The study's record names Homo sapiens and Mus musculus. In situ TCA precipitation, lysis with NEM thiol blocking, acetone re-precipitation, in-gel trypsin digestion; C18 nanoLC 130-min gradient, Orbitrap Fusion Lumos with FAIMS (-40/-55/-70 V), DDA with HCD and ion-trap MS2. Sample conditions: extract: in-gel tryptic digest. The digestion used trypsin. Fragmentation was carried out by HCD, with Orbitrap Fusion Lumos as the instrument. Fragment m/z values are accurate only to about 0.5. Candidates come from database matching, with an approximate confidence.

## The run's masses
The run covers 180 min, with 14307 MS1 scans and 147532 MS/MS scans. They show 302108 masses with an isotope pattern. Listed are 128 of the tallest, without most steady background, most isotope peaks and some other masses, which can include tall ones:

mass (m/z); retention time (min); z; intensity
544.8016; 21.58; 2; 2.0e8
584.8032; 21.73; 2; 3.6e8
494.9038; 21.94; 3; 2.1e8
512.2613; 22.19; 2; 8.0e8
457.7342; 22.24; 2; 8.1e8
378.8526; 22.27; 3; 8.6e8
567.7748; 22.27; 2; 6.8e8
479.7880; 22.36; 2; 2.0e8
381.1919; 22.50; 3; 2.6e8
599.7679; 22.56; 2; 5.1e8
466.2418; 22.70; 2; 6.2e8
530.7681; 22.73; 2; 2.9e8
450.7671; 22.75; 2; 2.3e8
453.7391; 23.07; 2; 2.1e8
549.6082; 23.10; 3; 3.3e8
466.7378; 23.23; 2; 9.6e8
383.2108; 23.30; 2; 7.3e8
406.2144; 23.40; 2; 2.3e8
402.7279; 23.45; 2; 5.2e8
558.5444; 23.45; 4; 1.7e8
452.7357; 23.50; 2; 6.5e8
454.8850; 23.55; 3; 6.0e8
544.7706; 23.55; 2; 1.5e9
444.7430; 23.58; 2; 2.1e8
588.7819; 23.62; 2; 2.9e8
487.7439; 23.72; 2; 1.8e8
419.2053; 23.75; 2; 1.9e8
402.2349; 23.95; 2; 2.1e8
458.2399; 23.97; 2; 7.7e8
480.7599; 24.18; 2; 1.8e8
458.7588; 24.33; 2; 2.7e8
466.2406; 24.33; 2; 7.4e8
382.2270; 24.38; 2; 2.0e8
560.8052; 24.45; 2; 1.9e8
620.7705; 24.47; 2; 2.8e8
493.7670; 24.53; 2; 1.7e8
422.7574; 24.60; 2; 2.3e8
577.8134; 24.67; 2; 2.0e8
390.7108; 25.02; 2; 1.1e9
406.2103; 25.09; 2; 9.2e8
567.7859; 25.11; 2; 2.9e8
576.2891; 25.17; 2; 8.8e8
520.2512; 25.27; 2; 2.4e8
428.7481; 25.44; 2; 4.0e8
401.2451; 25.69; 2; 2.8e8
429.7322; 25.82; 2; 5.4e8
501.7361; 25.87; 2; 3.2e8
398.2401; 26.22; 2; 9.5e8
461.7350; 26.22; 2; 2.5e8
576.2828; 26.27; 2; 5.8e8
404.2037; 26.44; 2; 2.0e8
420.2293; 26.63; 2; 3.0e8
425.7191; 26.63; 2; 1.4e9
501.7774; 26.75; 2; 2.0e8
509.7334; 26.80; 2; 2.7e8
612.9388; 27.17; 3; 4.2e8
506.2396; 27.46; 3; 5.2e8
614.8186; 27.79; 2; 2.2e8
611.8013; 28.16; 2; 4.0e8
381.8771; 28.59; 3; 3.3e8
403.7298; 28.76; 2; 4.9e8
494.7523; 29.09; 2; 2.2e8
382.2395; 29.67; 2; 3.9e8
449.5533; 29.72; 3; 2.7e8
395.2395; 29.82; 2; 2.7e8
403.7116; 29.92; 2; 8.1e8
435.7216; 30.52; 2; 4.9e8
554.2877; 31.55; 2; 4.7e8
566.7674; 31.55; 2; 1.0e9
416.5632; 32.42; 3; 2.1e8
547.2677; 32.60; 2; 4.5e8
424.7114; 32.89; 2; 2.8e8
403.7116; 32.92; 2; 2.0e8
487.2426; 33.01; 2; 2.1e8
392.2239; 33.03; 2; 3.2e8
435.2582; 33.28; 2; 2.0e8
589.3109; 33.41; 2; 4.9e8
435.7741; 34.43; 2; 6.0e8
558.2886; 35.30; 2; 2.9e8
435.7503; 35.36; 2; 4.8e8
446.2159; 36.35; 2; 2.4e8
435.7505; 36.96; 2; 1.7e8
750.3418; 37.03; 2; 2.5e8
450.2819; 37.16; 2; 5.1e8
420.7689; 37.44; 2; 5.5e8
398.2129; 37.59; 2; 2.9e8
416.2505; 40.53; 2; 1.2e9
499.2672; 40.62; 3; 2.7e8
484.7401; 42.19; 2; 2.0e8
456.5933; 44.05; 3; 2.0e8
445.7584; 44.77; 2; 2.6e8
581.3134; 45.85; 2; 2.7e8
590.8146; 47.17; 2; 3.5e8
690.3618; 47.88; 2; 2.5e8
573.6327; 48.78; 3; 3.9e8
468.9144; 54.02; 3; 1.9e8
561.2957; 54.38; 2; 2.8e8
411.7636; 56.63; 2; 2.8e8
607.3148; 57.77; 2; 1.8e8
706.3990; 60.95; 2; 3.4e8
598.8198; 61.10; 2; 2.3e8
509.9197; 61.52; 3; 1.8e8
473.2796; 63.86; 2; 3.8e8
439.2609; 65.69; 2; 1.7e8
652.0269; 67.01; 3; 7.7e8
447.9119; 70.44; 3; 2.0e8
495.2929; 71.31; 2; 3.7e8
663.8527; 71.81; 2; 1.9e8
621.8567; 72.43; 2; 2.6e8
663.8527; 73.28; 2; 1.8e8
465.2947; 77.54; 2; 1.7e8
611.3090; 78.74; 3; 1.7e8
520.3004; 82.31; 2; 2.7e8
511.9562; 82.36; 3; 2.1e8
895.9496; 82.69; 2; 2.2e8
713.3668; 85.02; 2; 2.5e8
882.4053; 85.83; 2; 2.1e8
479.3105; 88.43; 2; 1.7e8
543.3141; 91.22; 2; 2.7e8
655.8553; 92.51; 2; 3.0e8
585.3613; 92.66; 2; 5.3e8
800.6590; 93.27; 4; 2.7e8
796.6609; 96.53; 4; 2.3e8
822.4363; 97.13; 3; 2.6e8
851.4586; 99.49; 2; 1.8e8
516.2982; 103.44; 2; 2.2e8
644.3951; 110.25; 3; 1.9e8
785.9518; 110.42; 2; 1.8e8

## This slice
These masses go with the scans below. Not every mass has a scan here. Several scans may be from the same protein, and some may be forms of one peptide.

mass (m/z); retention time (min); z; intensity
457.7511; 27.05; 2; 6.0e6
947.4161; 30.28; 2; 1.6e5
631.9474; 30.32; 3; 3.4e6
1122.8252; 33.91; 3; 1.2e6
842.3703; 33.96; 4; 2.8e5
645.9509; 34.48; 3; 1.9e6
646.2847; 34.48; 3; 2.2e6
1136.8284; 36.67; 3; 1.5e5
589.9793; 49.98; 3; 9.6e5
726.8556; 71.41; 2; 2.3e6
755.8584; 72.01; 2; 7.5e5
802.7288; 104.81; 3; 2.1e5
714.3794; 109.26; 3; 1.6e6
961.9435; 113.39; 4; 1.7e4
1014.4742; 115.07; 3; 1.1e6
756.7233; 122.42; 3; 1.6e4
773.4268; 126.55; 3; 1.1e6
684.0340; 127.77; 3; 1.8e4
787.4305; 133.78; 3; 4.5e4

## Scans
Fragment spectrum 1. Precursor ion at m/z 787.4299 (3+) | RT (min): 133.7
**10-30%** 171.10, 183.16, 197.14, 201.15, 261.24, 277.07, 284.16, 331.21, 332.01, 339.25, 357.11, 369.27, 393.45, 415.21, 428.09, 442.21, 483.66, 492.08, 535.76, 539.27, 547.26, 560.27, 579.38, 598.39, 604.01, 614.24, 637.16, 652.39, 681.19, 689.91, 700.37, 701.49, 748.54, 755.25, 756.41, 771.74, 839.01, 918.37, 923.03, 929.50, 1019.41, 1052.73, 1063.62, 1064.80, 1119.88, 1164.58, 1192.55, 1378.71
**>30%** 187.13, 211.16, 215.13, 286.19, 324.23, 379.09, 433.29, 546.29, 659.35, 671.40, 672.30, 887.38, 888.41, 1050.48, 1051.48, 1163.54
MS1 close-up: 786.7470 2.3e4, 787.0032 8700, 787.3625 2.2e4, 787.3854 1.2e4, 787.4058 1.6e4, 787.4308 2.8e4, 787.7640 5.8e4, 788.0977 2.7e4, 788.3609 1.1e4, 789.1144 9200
Ions assigned:
| m/z | ion |
|---|---|
| 1050.48 | y10 |
| 546.29 | b5 |
| 286.19 | b3 |
| 671.40 | y7 |
| 433.29 | b4 |
| 659.35 | b6 |
| 1051.48 | y10 isotope |
| 887.38 | y9 |
| 1163.54 | y11 |
| 215.13 | b2 |
| 888.41 | y9 isotope |
| 187.13 | a2 |
| 331.21 | y3 |
| 1164.58 | y11 isotope |
| 547.26 | b5 isotope |
| 1378.71 | y13 |
| 614.24 | y6 |
| 756.41 | b7 |
| 197.14 | b2-H2O |
| 689.91 | y13^2+ |
| 415.21 | b4-H2O |
| 442.21 | y4-H2O |
Putative peptide: [+42.0106]-TAAFLLPILSQIYTDGPGEALK
Probability correct: 90%
Source protein: ATP-dependent RNA helicase DDX3Y (DDX3Y, O15523, Homo sapiens)

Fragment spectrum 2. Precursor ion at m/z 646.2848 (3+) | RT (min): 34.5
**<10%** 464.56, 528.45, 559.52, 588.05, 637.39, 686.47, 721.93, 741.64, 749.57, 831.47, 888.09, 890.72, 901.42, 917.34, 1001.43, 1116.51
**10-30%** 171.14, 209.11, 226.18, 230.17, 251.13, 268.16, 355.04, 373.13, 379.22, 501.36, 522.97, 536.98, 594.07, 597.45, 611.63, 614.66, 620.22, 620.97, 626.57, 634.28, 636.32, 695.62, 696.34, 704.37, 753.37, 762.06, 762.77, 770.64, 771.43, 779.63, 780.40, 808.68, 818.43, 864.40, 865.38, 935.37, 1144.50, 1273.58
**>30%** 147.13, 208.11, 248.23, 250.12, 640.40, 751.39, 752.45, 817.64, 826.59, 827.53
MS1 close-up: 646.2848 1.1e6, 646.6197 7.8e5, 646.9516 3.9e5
Ions assigned:
| m/z | ion |
|---|---|
| 826.59 | y14^2+ |
| 751.39 | y7 |
| 208.11 | b3^2+ |
| 147.13 | y1 |
| 752.45 | y7 isotope |
| 248.23 | y2 |
| 864.40 | y8 |
| 379.22 | y3 |
| 762.06 | y13^2+ |
| 501.36 | y9^2+ |
| 636.32 | y6 |
| 594.07 | b9^2+ or y15^3+ |
| 865.38 | y8 isotope |
| 268.16 | b2-H2O |
| 373.13 | y10^3+ |
| 704.37 | y12^2+ |
| 230.17 | y2-H2O |
| 637.39 | y6 isotope |
| 528.45 | b8-H2O^2+ |
| 1116.51 | y10 |
| 890.72 | y15^2+ |
| 1001.43 | y9 |
Putative peptide: [+43.0058]-NKEDQYDHLDAADMTK
Probability correct: 85%
Could also be: none of these (15%)
Source protein: Heat shock 70 kDa protein 4 (HSPA4, P34932, Homo sapiens)

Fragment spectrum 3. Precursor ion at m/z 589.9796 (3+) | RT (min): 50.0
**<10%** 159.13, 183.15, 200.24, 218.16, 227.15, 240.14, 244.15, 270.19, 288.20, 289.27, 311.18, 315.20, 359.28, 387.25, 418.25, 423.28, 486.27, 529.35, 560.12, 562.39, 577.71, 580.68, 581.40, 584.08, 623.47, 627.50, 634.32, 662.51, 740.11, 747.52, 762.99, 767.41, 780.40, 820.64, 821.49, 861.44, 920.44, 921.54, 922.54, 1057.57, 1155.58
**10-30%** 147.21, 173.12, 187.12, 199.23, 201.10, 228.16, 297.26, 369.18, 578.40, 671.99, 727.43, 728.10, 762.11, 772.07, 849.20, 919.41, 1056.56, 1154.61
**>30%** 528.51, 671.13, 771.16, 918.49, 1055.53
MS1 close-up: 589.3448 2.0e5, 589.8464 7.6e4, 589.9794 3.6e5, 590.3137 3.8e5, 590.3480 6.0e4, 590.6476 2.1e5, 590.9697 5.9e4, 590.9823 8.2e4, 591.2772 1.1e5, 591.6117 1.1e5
Ions assigned:
| m/z | ion |
|---|---|
| 771.16 | y15^2+ |
| 671.13 | y13^2+ |
| 918.49 | y9 |
| 528.51 | y10^2+ |
| 1055.53 | y10 |
| 1056.56 | y10 isotope |
| 919.41 | y9 isotope |
| 727.43 | y14^2+ |
| 147.21 | y1 |
| 849.20 | y17^2+ |
| 297.26 | b4-H2O |
| 228.16 | b3 |
| 1154.61 | y11 |
| 762.11 | y15-H2O^2+ |
| 627.50 | y12^2+ |
| 1155.58 | y11 isotope |
| 820.64 | y16^2+ |
| 289.27 | y3 |
| 577.71 | y11^2+ |
| 218.16 | y2 |
| 315.20 | b4 |
| 634.32 | y6 |
| 747.52 | y7 |
| 861.44 | y8 |
| 418.25 | y4 |
Putative peptide: AGVSISVVHGNLSEEAAK
Probability correct: 99%
Source protein: Oxygen-dependent coproporphyrinogen-III oxidase, mitochondrial (CPOX, P36551, Homo sapiens)

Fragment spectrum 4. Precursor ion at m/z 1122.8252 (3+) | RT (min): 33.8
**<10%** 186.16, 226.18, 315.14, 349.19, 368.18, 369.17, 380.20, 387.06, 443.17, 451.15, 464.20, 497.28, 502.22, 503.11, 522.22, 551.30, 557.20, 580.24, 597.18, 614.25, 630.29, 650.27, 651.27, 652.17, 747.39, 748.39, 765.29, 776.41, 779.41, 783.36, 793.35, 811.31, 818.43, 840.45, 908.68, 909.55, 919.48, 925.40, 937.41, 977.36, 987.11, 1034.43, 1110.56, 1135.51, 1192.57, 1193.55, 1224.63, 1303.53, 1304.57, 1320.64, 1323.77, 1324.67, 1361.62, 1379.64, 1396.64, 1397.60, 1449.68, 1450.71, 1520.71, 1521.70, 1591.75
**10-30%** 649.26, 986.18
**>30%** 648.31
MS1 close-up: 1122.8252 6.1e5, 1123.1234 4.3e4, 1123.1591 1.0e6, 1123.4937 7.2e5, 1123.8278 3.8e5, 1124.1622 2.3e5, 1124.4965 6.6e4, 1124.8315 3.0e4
Ions assigned:
| m/z | ion |
|---|---|
| 648.31 | y6 |
| 649.26 | y6 isotope |
| 986.18 | y20^2+ |
| 747.39 | y7 |
| 1192.57 | y12 |
| 630.29 | y6-H2O |
| 1396.64 | b14 |
| 919.48 | y9 |
| 748.39 | y7 isotope |
| 1379.64 | b14-NH3 |
| 349.19 | y3 |
| 818.43 | y8 |
| 315.14 | b3 |
| 1449.68 | y14 |
| 186.16 | b2 |
| 614.25 | b6 |
| 1520.71 | y15 |
| 551.30 | y5 |
| 925.40 | b9 |
| 557.20 | b5 |
| 1193.55 | y12 isotope |
| 1397.60 | b14 isotope |
| 793.35 | b8-NH3 |
| 1135.51 | y11 |
| 1224.63 | b25^2+ |
| 1110.56 | b11 |
| 1320.64 | y13 |
| 443.17 | b4 |
| 464.20 | y4 |
| 1521.70 | y15 isotope |
| 937.41 | y19^2+ |
| 1591.75 | y16 |
| 1450.71 | y14 isotope |
Putative peptide: NAEQNGPVDGQGDNPGPQAAEQGTDTAVPSDSDK
Probability correct: 99%
Source protein: Heat shock 70 kDa protein 4 (HSPA4, P34932, Homo sapiens)

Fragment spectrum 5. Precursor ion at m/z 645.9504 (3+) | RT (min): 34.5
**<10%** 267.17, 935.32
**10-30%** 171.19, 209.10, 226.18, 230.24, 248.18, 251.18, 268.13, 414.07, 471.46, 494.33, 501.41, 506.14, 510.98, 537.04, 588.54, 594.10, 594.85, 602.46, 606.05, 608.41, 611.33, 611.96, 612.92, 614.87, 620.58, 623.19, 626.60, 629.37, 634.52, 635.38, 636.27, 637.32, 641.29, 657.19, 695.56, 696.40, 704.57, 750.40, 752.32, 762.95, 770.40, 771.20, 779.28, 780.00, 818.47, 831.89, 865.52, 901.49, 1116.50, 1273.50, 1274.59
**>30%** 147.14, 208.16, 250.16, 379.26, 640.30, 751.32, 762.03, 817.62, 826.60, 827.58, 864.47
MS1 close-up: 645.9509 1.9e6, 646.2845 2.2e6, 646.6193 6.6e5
Against scan 2, this peptide measures about 1.00 Da lighter. The peaks in common include that scan's y6, y7, y8, y9^2+, y10, y12^2+, y13^2+ and y14^2+.
Ions assigned:
| m/z | ion |
|---|---|
| 826.60 | y14^2+ |
| 751.32 | y7 |
| 147.14 | y1 |
| 864.47 | y8 |
| 762.03 | y13^2+ |
| 379.26 | y3 |
| 248.18 | y2 |
| 636.27 | y6 |
| 501.41 | y9^2+ |
| 752.32 | y7 isotope |
| 865.52 | y8 isotope |
| 770.40 | b13-H2O^2+ |
| 537.04 | b8^2+ |
| 494.33 | y4 |
| 1116.50 | y10 |
| 779.28 | b13^2+ |
| 268.13 | b2-NH3 |
| 657.19 | b5 |
| 414.07 | b3 |
| 704.57 | y12^2+ |
| 935.32 | b7 |
| 267.17 | b2-H2O |
Putative peptide: [+42.0106]-NKEDQYDHLDAADMTK
Probability correct: 85%
Could also be: none of these (15%)
Source protein: Heat shock 70 kDa protein 4 (HSPA4, P34932, Homo sapiens)

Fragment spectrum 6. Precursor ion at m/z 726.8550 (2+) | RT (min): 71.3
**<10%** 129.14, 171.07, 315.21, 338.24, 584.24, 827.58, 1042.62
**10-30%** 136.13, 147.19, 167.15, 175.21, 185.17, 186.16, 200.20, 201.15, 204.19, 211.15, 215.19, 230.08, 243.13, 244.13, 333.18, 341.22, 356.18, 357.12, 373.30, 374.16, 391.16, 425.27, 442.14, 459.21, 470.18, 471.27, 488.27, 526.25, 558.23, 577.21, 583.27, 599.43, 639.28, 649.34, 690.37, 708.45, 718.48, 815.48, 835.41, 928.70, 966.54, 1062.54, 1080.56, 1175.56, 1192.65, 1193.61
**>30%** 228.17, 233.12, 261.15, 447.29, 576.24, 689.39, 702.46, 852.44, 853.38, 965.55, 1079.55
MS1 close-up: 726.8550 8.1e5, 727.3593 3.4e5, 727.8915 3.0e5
Ions assigned:
| m/z | ion |
|---|---|
| 852.44 | y7 |
| 689.39 | y6 |
| 576.24 | y5 |
| 965.55 | y8 |
| 233.12 | a2 |
| 261.15 | b2 |
| 1079.55 | y9 |
| 853.38 | y7 isotope |
| 447.29 | y4 |
| 1192.65 | y10 |
| 583.27 | b5-H2O |
| 1080.56 | y9 isotope |
| 966.54 | y8 isotope |
| 204.19 | y2 |
| 136.13 | imm. Y |
| 1193.61 | y10 isotope |
| 356.18 | b3-H2O |
| 243.13 | b2-H2O |
| 1062.54 | y9-NH3 |
| 471.27 | b4-NH3 |
| 690.37 | y6 isotope |
| 488.27 | b4 |
| 577.21 | y5 isotope |
| 470.18 | b4-H2O |
| 835.41 | y7-NH3 |
| 147.19 | y1 |
| 333.18 | y3 |
| 315.21 | y3-H2O |
| 129.14 | y1-H2O |
Putative peptide: EMLNLYIENEGK
Probability correct: 99%
Source protein: Heat shock 70 kDa protein 4 (HSPA4, P34932, Homo sapiens)

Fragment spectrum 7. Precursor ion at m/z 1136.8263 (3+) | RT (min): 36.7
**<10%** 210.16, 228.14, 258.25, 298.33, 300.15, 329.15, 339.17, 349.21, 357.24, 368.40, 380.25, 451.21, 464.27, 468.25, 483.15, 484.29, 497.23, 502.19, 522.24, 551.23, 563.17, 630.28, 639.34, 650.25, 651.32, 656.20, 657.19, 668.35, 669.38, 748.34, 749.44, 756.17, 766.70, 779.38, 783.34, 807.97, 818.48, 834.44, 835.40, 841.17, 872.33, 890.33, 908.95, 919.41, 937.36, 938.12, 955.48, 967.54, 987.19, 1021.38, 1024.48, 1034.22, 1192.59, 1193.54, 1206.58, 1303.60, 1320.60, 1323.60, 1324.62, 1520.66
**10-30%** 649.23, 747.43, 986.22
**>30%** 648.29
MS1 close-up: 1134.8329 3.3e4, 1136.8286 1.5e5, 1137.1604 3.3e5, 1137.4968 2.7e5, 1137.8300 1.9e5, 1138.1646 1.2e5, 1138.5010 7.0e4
Compared with scan 4, the neutral mass is about 42.00 Da heavier. The peaks in common include scan 4's y6, y7, y8, y9, y12, y13, y15 and y20^2+. Moved by the same mass: scan 4's b2 to 228.14, b3 to 357.24, b9 to 967.54.
Ions assigned:
| m/z | ion |
|---|---|
| 648.29 | y6 |
| 649.23 | y6 isotope |
| 986.22 | y20^2+ |
| 747.43 | y7 |
| 349.21 | y3 |
| 1192.59 | y12 |
| 357.24 | b3 |
| 919.41 | y9 |
| 210.16 | b2-H2O |
| 1320.60 | y13 |
| 1303.60 | y13-NH3 |
| 468.25 | b4-NH3 |
| 1024.48 | b10 |
| 1193.54 | y12 isotope |
| 339.17 | b3-H2O |
| 818.48 | y8 |
| 551.23 | y5 |
| 228.14 | b2 |
| 639.34 | b6-NH3 |
| 835.40 | b8-NH3 |
| 630.28 | y6-H2O |
| 748.34 | y7 isotope |
| 329.15 | a3 |
| 1520.66 | y15 |
| 464.27 | y4 |
| 908.95 | y18^2+ |
| 834.44 | b8-H2O |
| 967.54 | b9 |
Putative peptide: [+42.0106]-NAEQNGPVDGQGDNPGPQAAEQGTDTAVPSDSDK
Probability correct: 80%
Could also be: none of these (20%)
Source protein: Heat shock 70 kDa protein 4 (HSPA4, P34932, Homo sapiens), if the peptide is right

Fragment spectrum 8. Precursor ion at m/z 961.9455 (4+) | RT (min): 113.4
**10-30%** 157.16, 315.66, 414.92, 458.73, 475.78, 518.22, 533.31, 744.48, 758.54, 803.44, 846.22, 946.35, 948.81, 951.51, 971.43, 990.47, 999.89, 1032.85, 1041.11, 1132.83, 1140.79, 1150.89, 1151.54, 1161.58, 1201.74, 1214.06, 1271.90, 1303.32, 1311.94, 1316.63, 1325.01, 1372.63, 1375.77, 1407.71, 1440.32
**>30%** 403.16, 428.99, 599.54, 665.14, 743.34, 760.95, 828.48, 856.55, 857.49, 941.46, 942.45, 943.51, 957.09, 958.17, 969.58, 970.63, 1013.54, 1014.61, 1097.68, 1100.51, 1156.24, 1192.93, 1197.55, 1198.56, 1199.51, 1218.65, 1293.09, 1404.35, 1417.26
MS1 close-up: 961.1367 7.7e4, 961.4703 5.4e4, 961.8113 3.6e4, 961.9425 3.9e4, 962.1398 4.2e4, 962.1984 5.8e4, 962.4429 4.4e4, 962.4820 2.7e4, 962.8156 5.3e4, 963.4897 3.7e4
Ions assigned:
| m/z | ion |
|---|---|
| 1197.55 | y9 |
| 856.55 | b8 |
| 969.58 | b9 |
| 1013.54 | y7 |
| 1097.68 | b11 |
| 403.16 | y2 |
| 743.34 | b7 |
| 957.09 | precursor-H2O^4+ |
| 665.14 | y4 |
| 1100.51 | y8 |
| 428.99 | b8^2+ |
| 828.48 | y5 |
| 970.63 | b9 isotope |
| 599.54 | y9^2+ |
| 1014.61 | y7 isotope |
| 1372.63 | b24^2+ |
| 1375.77 | b13 |
| 518.22 | y3 |
| 744.48 | b7 isotope |
| 157.16 | y1-H2O |
| 951.51 | b9-H2O |
| 414.92 | y5^2+ |
| 315.66 | b6^2+ |
Putative peptide: RPYGVGLLIAGYDDM[+15.9949]GPHIFQTC[+125.0477]PSANYFDC[+125.0477]R as its M+2 isotope
Probability correct: 98%
Source protein: Proteasome subunit alpha type-1 (PSMA1, P25786, Homo sapiens)

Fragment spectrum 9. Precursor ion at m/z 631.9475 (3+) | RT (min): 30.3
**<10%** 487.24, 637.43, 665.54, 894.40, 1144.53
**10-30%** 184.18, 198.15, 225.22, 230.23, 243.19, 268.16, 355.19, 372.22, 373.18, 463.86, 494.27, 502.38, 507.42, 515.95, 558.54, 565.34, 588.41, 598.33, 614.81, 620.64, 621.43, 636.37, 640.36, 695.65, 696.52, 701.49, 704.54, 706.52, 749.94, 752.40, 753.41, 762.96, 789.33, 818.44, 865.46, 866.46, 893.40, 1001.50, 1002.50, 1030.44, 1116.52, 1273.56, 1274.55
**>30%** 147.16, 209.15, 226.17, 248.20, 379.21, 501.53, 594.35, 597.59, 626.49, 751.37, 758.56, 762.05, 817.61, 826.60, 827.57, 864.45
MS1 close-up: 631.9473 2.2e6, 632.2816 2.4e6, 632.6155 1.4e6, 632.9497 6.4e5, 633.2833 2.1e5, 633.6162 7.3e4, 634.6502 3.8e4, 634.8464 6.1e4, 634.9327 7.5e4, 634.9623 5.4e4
Against scan 5, the neutral mass is about 42.01 Da lighter. Shared peaks include scan 5's y6, y7, y8, y9^2+, y10, y12^2+, y13^2+ and y14^2+. Moved by the same mass, divided by the ion's charge: scan 5's b3 to 372.22, b7 to 893.40, b8^2+ to 515.95, b13^2+ to 758.56.
Ions assigned:
| m/z | ion |
|---|---|
| 826.60 | y14^2+ |
| 751.37 | y7 |
| 762.05 | y13^2+ |
| 758.56 | b13^2+ |
| 864.45 | y8 |
| 501.53 | y9^2+ |
| 594.35 | y15^3+ |
| 147.16 | y1 |
| 226.17 | b2-NH3 |
| 248.20 | y2 |
| 379.21 | y3 |
| 752.40 | y7 isotope |
| 636.37 | y6 |
| 515.95 | b8^2+ |
| 865.46 | y8 isotope |
| 893.40 | b7 |
| 243.19 | b2 |
| 373.18 | y10^3+ |
| 704.54 | y12^2+ |
| 355.19 | b3-NH3 |
| 640.36 | y11^2+ |
| 1030.44 | b8 |
| 372.22 | b3 |
| 494.27 | y4 |
| 1001.50 | y9 |
| 1116.52 | y10 |
| 598.33 | b5-NH3 |
| 565.34 | y5 |
| 230.23 | y2-H2O |
| 225.22 | b2-H2O |
| 894.40 | b7 isotope |
| 665.54 | b11^2+ |
| 637.43 | y6 isotope |
| 487.24 | b4 |
Putative peptide: NKEDQYDHLDAADMTK
Probability correct: 99%
Source protein: Heat shock 70 kDa protein 4 (HSPA4, P34932, Homo sapiens)

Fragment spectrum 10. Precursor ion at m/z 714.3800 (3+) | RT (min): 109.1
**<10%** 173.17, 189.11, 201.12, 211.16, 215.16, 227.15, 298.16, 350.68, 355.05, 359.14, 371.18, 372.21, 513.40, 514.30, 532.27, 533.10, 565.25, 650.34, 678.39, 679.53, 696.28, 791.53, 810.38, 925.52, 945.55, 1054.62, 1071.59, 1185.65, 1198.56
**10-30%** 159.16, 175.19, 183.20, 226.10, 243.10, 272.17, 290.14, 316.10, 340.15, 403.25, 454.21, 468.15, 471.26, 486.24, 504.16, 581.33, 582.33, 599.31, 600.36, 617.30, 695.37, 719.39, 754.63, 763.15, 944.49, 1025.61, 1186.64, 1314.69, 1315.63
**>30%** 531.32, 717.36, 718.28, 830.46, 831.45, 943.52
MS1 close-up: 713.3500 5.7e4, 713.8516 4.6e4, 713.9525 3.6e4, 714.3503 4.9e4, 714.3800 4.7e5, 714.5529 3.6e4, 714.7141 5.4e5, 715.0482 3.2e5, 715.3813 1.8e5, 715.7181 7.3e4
Ions assigned:
| m/z | ion |
|---|---|
| 717.36 | y5 |
| 830.46 | y6 |
| 943.52 | y7 |
| 718.28 | y5 isotope |
| 831.45 | y6 isotope |
| 531.32 | y4 |
| 944.49 | y7 isotope |
| 272.17 | b3-H2O or y2-H2O |
| 175.19 | y1 |
| 763.15 | y12^2+ |
| 599.31 | b6-H2O |
| 617.30 | b6 |
| 403.25 | y3 |
| 1314.69 | y10 |
| 159.16 | imm. W |
| 1315.63 | y10 isotope |
| 600.36 | b6-H2O isotope |
| 504.16 | b5 |
| 290.14 | y2 or b3 |
| 486.24 | b5-H2O |
| 371.18 | b4-H2O |
| 1071.59 | y8 |
| 1198.56 | b11 |
| 1185.65 | y9 |
| 925.52 | y7-H2O |
| 189.11 | b2 |
| 1054.62 | y8-NH3 |
| 359.14 | y5^2+ |
| 532.27 | y4 isotope |
Putative peptide: TSTVDLPIENQLLWQIDR
Probability correct: 99%
Source protein: Heat shock 70 kDa protein 4 (HSPA4, P34932, Homo sapiens)

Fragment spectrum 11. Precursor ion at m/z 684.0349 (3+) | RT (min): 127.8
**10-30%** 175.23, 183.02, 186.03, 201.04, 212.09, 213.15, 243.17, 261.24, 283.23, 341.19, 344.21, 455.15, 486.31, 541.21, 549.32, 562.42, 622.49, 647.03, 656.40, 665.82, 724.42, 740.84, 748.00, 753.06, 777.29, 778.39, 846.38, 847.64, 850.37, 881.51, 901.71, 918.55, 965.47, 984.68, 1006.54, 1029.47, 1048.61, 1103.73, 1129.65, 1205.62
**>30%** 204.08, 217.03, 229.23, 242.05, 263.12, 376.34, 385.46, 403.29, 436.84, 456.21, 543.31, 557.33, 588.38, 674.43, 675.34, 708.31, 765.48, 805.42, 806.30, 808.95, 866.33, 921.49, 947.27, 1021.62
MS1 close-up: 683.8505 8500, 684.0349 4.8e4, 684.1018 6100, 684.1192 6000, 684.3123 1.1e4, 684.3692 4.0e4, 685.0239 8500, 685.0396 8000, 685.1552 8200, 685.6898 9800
Ions assigned:
| m/z | ion |
|---|---|
| 805.42 | y7 |
| 708.31 | y6 |
| 806.30 | y7 isotope |
| 403.29 | a3 |
| 866.33 | b14^2+ |
| 204.08 | y2 |
| 921.49 | b7 |
| 753.06 | y13^2+ |
| 1129.65 | y10 |
| 186.03 | y2-H2O |
| 918.55 | y8 |
Putative peptide: [+42.0106]-FKLDLDFPNLPYLLDGK
Probability correct: 70%
Could also be: FK[+42.0106]LDLDFPNLPYLLDGK (10%); none of these (20%)
Positional isomers that this scan does not fully resolve.
Source protein: Glutathione S-transferase Mu 3 (GSTM3, P21266, Homo sapiens), if the peptide is right

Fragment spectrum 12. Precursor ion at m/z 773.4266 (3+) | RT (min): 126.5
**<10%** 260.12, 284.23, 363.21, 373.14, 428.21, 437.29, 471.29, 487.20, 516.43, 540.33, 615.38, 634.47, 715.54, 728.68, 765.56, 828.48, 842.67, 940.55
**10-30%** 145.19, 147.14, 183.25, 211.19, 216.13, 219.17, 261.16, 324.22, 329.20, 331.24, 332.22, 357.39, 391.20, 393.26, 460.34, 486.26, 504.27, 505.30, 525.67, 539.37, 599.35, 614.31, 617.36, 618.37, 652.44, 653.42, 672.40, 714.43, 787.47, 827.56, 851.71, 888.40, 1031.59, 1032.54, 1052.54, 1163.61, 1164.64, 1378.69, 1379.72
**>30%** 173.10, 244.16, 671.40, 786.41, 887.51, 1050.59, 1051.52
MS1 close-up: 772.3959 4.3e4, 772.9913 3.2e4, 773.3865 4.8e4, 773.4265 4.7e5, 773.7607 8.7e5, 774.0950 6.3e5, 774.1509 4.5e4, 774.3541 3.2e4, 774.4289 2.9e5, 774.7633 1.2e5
Compared with scan 1, this peptide measures about 42.01 Da lighter. Recurring here: that scan's y3, y6, y7, y9, y10, y11 and y13. Moved by the same mass: scan 1's b2 to 173.10, b3 to 244.16, b4 to 391.20, b5 to 504.27, b6 to 617.36.
Ions assigned:
| m/z | ion |
|---|---|
| 1050.59 | y10 |
| 671.40 | y7 |
| 887.51 | y9 |
| 1051.52 | y10 isotope |
| 244.16 | b3 |
| 173.10 | b2 |
| 786.41 | y8 |
| 617.36 | b6 |
| 888.40 | y9 isotope |
| 504.27 | b5 |
| 1378.69 | y13 |
| 1163.61 | y11 |
| 672.40 | y7 isotope |
| 145.19 | a2 |
| 1379.72 | y13 isotope |
| 599.35 | b6-H2O |
| 614.31 | y6 |
| 827.56 | b8 |
| 1164.64 | y11 isotope |
| 486.26 | b5-H2O |
| 851.71 | y16^2+ |
| 391.20 | b4 |
| 331.24 | y3 |
| 787.47 | y8 isotope |
| 618.37 | b6 isotope |
| 1032.54 | y10-H2O |
| 147.14 | y1 |
| 216.13 | a3 |
| 460.34 | y4 |
| 714.43 | b7 |
| 363.21 | a4 |
| 828.48 | b8 isotope |
| 615.38 | y6 isotope |
| 940.55 | b9 |
| 260.12 | y2 |
| 471.29 | b9^2+ |
| 373.14 | b4-H2O |
| 842.67 | y16-H2O^2+ |
Putative peptide: TAAFLLPILSQIYTDGPGEALK
Probability correct: 99%
Source protein: ATP-dependent RNA helicase DDX3Y (DDX3Y, O15523, Homo sapiens)

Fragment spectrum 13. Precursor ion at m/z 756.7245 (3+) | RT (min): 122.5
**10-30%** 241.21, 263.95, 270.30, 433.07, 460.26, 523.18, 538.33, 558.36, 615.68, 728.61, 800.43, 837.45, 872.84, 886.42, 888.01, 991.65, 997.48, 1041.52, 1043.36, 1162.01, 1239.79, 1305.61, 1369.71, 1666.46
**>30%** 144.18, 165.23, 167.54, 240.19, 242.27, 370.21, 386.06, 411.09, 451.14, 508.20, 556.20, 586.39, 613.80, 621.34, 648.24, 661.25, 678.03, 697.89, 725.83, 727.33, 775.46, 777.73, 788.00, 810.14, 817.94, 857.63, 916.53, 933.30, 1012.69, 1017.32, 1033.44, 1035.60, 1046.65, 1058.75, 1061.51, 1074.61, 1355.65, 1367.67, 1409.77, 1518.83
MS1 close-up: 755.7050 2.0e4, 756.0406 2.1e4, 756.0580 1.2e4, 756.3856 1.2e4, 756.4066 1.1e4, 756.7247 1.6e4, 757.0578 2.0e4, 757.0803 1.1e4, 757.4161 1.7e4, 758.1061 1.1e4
Ions assigned: none made
Putative peptide: unknown

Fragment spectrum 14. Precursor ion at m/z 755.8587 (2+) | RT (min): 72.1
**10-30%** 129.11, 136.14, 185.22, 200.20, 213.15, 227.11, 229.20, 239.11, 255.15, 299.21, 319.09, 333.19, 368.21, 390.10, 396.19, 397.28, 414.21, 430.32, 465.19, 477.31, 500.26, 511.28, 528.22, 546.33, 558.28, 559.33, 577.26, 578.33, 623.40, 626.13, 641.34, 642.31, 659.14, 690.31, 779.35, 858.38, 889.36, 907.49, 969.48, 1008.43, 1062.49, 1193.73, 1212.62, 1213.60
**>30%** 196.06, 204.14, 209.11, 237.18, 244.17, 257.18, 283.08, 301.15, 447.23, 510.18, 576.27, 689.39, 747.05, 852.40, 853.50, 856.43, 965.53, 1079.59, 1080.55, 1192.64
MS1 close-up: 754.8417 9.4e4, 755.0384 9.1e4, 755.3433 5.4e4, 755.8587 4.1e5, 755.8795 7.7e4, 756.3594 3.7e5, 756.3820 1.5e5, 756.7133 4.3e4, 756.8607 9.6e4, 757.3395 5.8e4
Compared with scan 6, this peptide measures about 58.01 Da heavier. The peaks in common include that scan's y3, y4, y5, y6, y7, y8, y9 and y10. Moved by the same mass: that scan's b2 to 319.09, b4 to 546.33.
Ions assigned:
| m/z | ion |
|---|---|
| 852.40 | y7 |
| 689.39 | y6 |
| 1079.59 | y9 |
| 301.15 | b2-H2O |
| 576.27 | y5 |
| 747.05 | precursor-H2O^2+ |
| 1080.55 | y9 isotope |
| 965.53 | y8 |
| 1192.64 | y10 |
| 447.23 | y4 |
| 853.50 | y7 isotope |
| 204.14 | y2 |
| 319.09 | b2 |
| 1062.49 | y9-NH3 |
| 136.14 | imm. Y |
| 546.33 | b4 |
| 907.49 | a7 |
| 641.34 | b5-H2O |
| 414.21 | b3-H2O |
| 1193.73 | y10 isotope |
| 577.26 | y5 isotope |
| 129.11 | y1-H2O |
| 333.19 | y3 |
| 558.28 | y5-H2O |
| 690.31 | y6 isotope |
| 528.22 | b4-H2O |
Putative peptide: [+42.0106]-EM[+15.9949]LNLYIENEGK
Probability correct: 60%
Could also be: none of these (40%)
Source protein: Heat shock 70 kDa protein 4 (HSPA4, P34932, Homo sapiens), if the peptide is right

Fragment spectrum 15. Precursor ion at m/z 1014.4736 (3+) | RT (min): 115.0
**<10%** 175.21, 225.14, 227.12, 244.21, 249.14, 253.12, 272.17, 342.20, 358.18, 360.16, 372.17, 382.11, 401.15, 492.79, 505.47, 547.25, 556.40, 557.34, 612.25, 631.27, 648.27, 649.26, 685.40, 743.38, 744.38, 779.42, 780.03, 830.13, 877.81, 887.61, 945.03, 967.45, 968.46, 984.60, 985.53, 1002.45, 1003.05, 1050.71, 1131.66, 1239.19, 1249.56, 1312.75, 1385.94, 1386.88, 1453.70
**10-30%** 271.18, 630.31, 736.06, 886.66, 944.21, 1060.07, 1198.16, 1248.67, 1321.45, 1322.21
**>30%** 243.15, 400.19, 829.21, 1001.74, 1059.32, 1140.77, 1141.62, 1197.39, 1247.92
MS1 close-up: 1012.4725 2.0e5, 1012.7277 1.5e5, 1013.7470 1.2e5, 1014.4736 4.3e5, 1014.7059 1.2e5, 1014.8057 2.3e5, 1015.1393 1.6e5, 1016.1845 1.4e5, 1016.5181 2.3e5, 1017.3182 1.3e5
Ions assigned:
| m/z | ion |
|---|---|
| 1140.77 | y19^2+ |
| 1247.92 | y21^2+ |
| 400.19 | y3 |
| 1059.32 | y18^2+ |
| 1197.39 | y20^2+ |
| 829.21 | y14^2+ |
| 1001.74 | y17^2+ |
| 1321.45 | y22^2+ or b22^2+ |
| 886.66 | y15^2+ |
| 944.21 | y16^2+ |
| 736.06 | y12^2+ |
| 984.60 | y8 |
| 779.42 | y13^2+ |
| 685.40 | y5 |
| 967.45 | y8-NH3 |
| 1385.94 | y23^2+ |
| 492.79 | y8^2+ |
| 1453.70 | y12-NH3 |
| 557.34 | y9^2+ |
| 985.53 | y8 isotope |
| 556.40 | y4 |
| 175.21 | y1 |
| 968.46 | y8-NH3 isotope |
Putative peptide: [+43.0058]-DLEFTIYDDDDVSPFLEGLEERPQR
Probability correct: 60%
Could also be: none of these (40%)
Source protein: Proteasome subunit alpha type-1 (PSMA1, P25786, Homo sapiens), if the peptide is right

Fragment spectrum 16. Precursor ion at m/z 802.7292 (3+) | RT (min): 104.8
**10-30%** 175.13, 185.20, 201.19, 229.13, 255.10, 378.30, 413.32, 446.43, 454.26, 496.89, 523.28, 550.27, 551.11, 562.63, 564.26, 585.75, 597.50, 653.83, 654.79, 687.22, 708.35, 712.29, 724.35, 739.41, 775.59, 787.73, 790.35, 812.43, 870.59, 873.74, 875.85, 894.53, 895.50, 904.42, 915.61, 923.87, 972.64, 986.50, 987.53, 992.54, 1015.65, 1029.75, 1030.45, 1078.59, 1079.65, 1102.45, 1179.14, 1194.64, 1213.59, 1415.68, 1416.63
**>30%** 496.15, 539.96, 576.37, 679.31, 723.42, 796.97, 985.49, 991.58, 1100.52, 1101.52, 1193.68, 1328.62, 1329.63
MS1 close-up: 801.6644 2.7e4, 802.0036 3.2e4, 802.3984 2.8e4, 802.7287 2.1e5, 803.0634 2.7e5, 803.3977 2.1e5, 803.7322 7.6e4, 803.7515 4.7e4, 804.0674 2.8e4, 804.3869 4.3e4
Ions assigned: none made
Putative peptide: unknown

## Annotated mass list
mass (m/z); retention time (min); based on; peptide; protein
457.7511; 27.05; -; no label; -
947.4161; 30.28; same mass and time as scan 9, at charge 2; NKEDQYDHLDAADMTK; HSPA4
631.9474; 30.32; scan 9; NKEDQYDHLDAADMTK; HSPA4
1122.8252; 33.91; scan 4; NAEQNGPVDGQGDNPGPQAAEQGTDTAVPSDSDK; HSPA4
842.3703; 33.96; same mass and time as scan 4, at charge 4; NAEQNGPVDGQGDNPGPQAAEQGTDTAVPSDSDK; HSPA4
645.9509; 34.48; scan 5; [+42.0106]-NKEDQYDHLDAADMTK; HSPA4
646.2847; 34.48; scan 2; [+43.0058]-NKEDQYDHLDAADMTK; HSPA4
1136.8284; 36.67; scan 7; [+42.0106]-NAEQNGPVDGQGDNPGPQAAEQGTDTAVPSDSDK (uncertain); HSPA4, if the peptide is right
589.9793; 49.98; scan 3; AGVSISVVHGNLSEEAAK; CPOX
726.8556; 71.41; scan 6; EMLNLYIENEGK; HSPA4
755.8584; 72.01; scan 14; [+42.0106]-EM[+15.9949]LNLYIENEGK (uncertain); HSPA4, if the peptide is right
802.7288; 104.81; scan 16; no label; -
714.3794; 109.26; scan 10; TSTVDLPIENQLLWQIDR; HSPA4
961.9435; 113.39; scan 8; RPYGVGLLIAGYDDM[+15.9949]GPHIFQTC[+125.0477]PSANYFDC[+125.0477]R as its M+2 isotope; PSMA1
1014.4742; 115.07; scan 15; [+43.0058]-DLEFTIYDDDDVSPFLEGLEERPQR (uncertain); PSMA1, if the peptide is right
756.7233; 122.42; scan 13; no label; -
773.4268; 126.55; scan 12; TAAFLLPILSQIYTDGPGEALK; DDX3Y
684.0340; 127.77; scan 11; [+42.0106]-FKLDLDFPNLPYLLDGK (uncertain); GSTM3, if the peptide is right
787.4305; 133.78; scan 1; [+42.0106]-TAAFLLPILSQIYTDGPGEALK; DDX3Y

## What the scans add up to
- Scans 2, 4, 5, 6, 9 and 10: 4 peptides of Heat shock 70 kDa protein 4 (HSPA4, P34932, Homo sapiens). These scans cover residues 574-603, 718-733 and 799-832 of its 840 residues. Scans 7 and 14 may belong here too.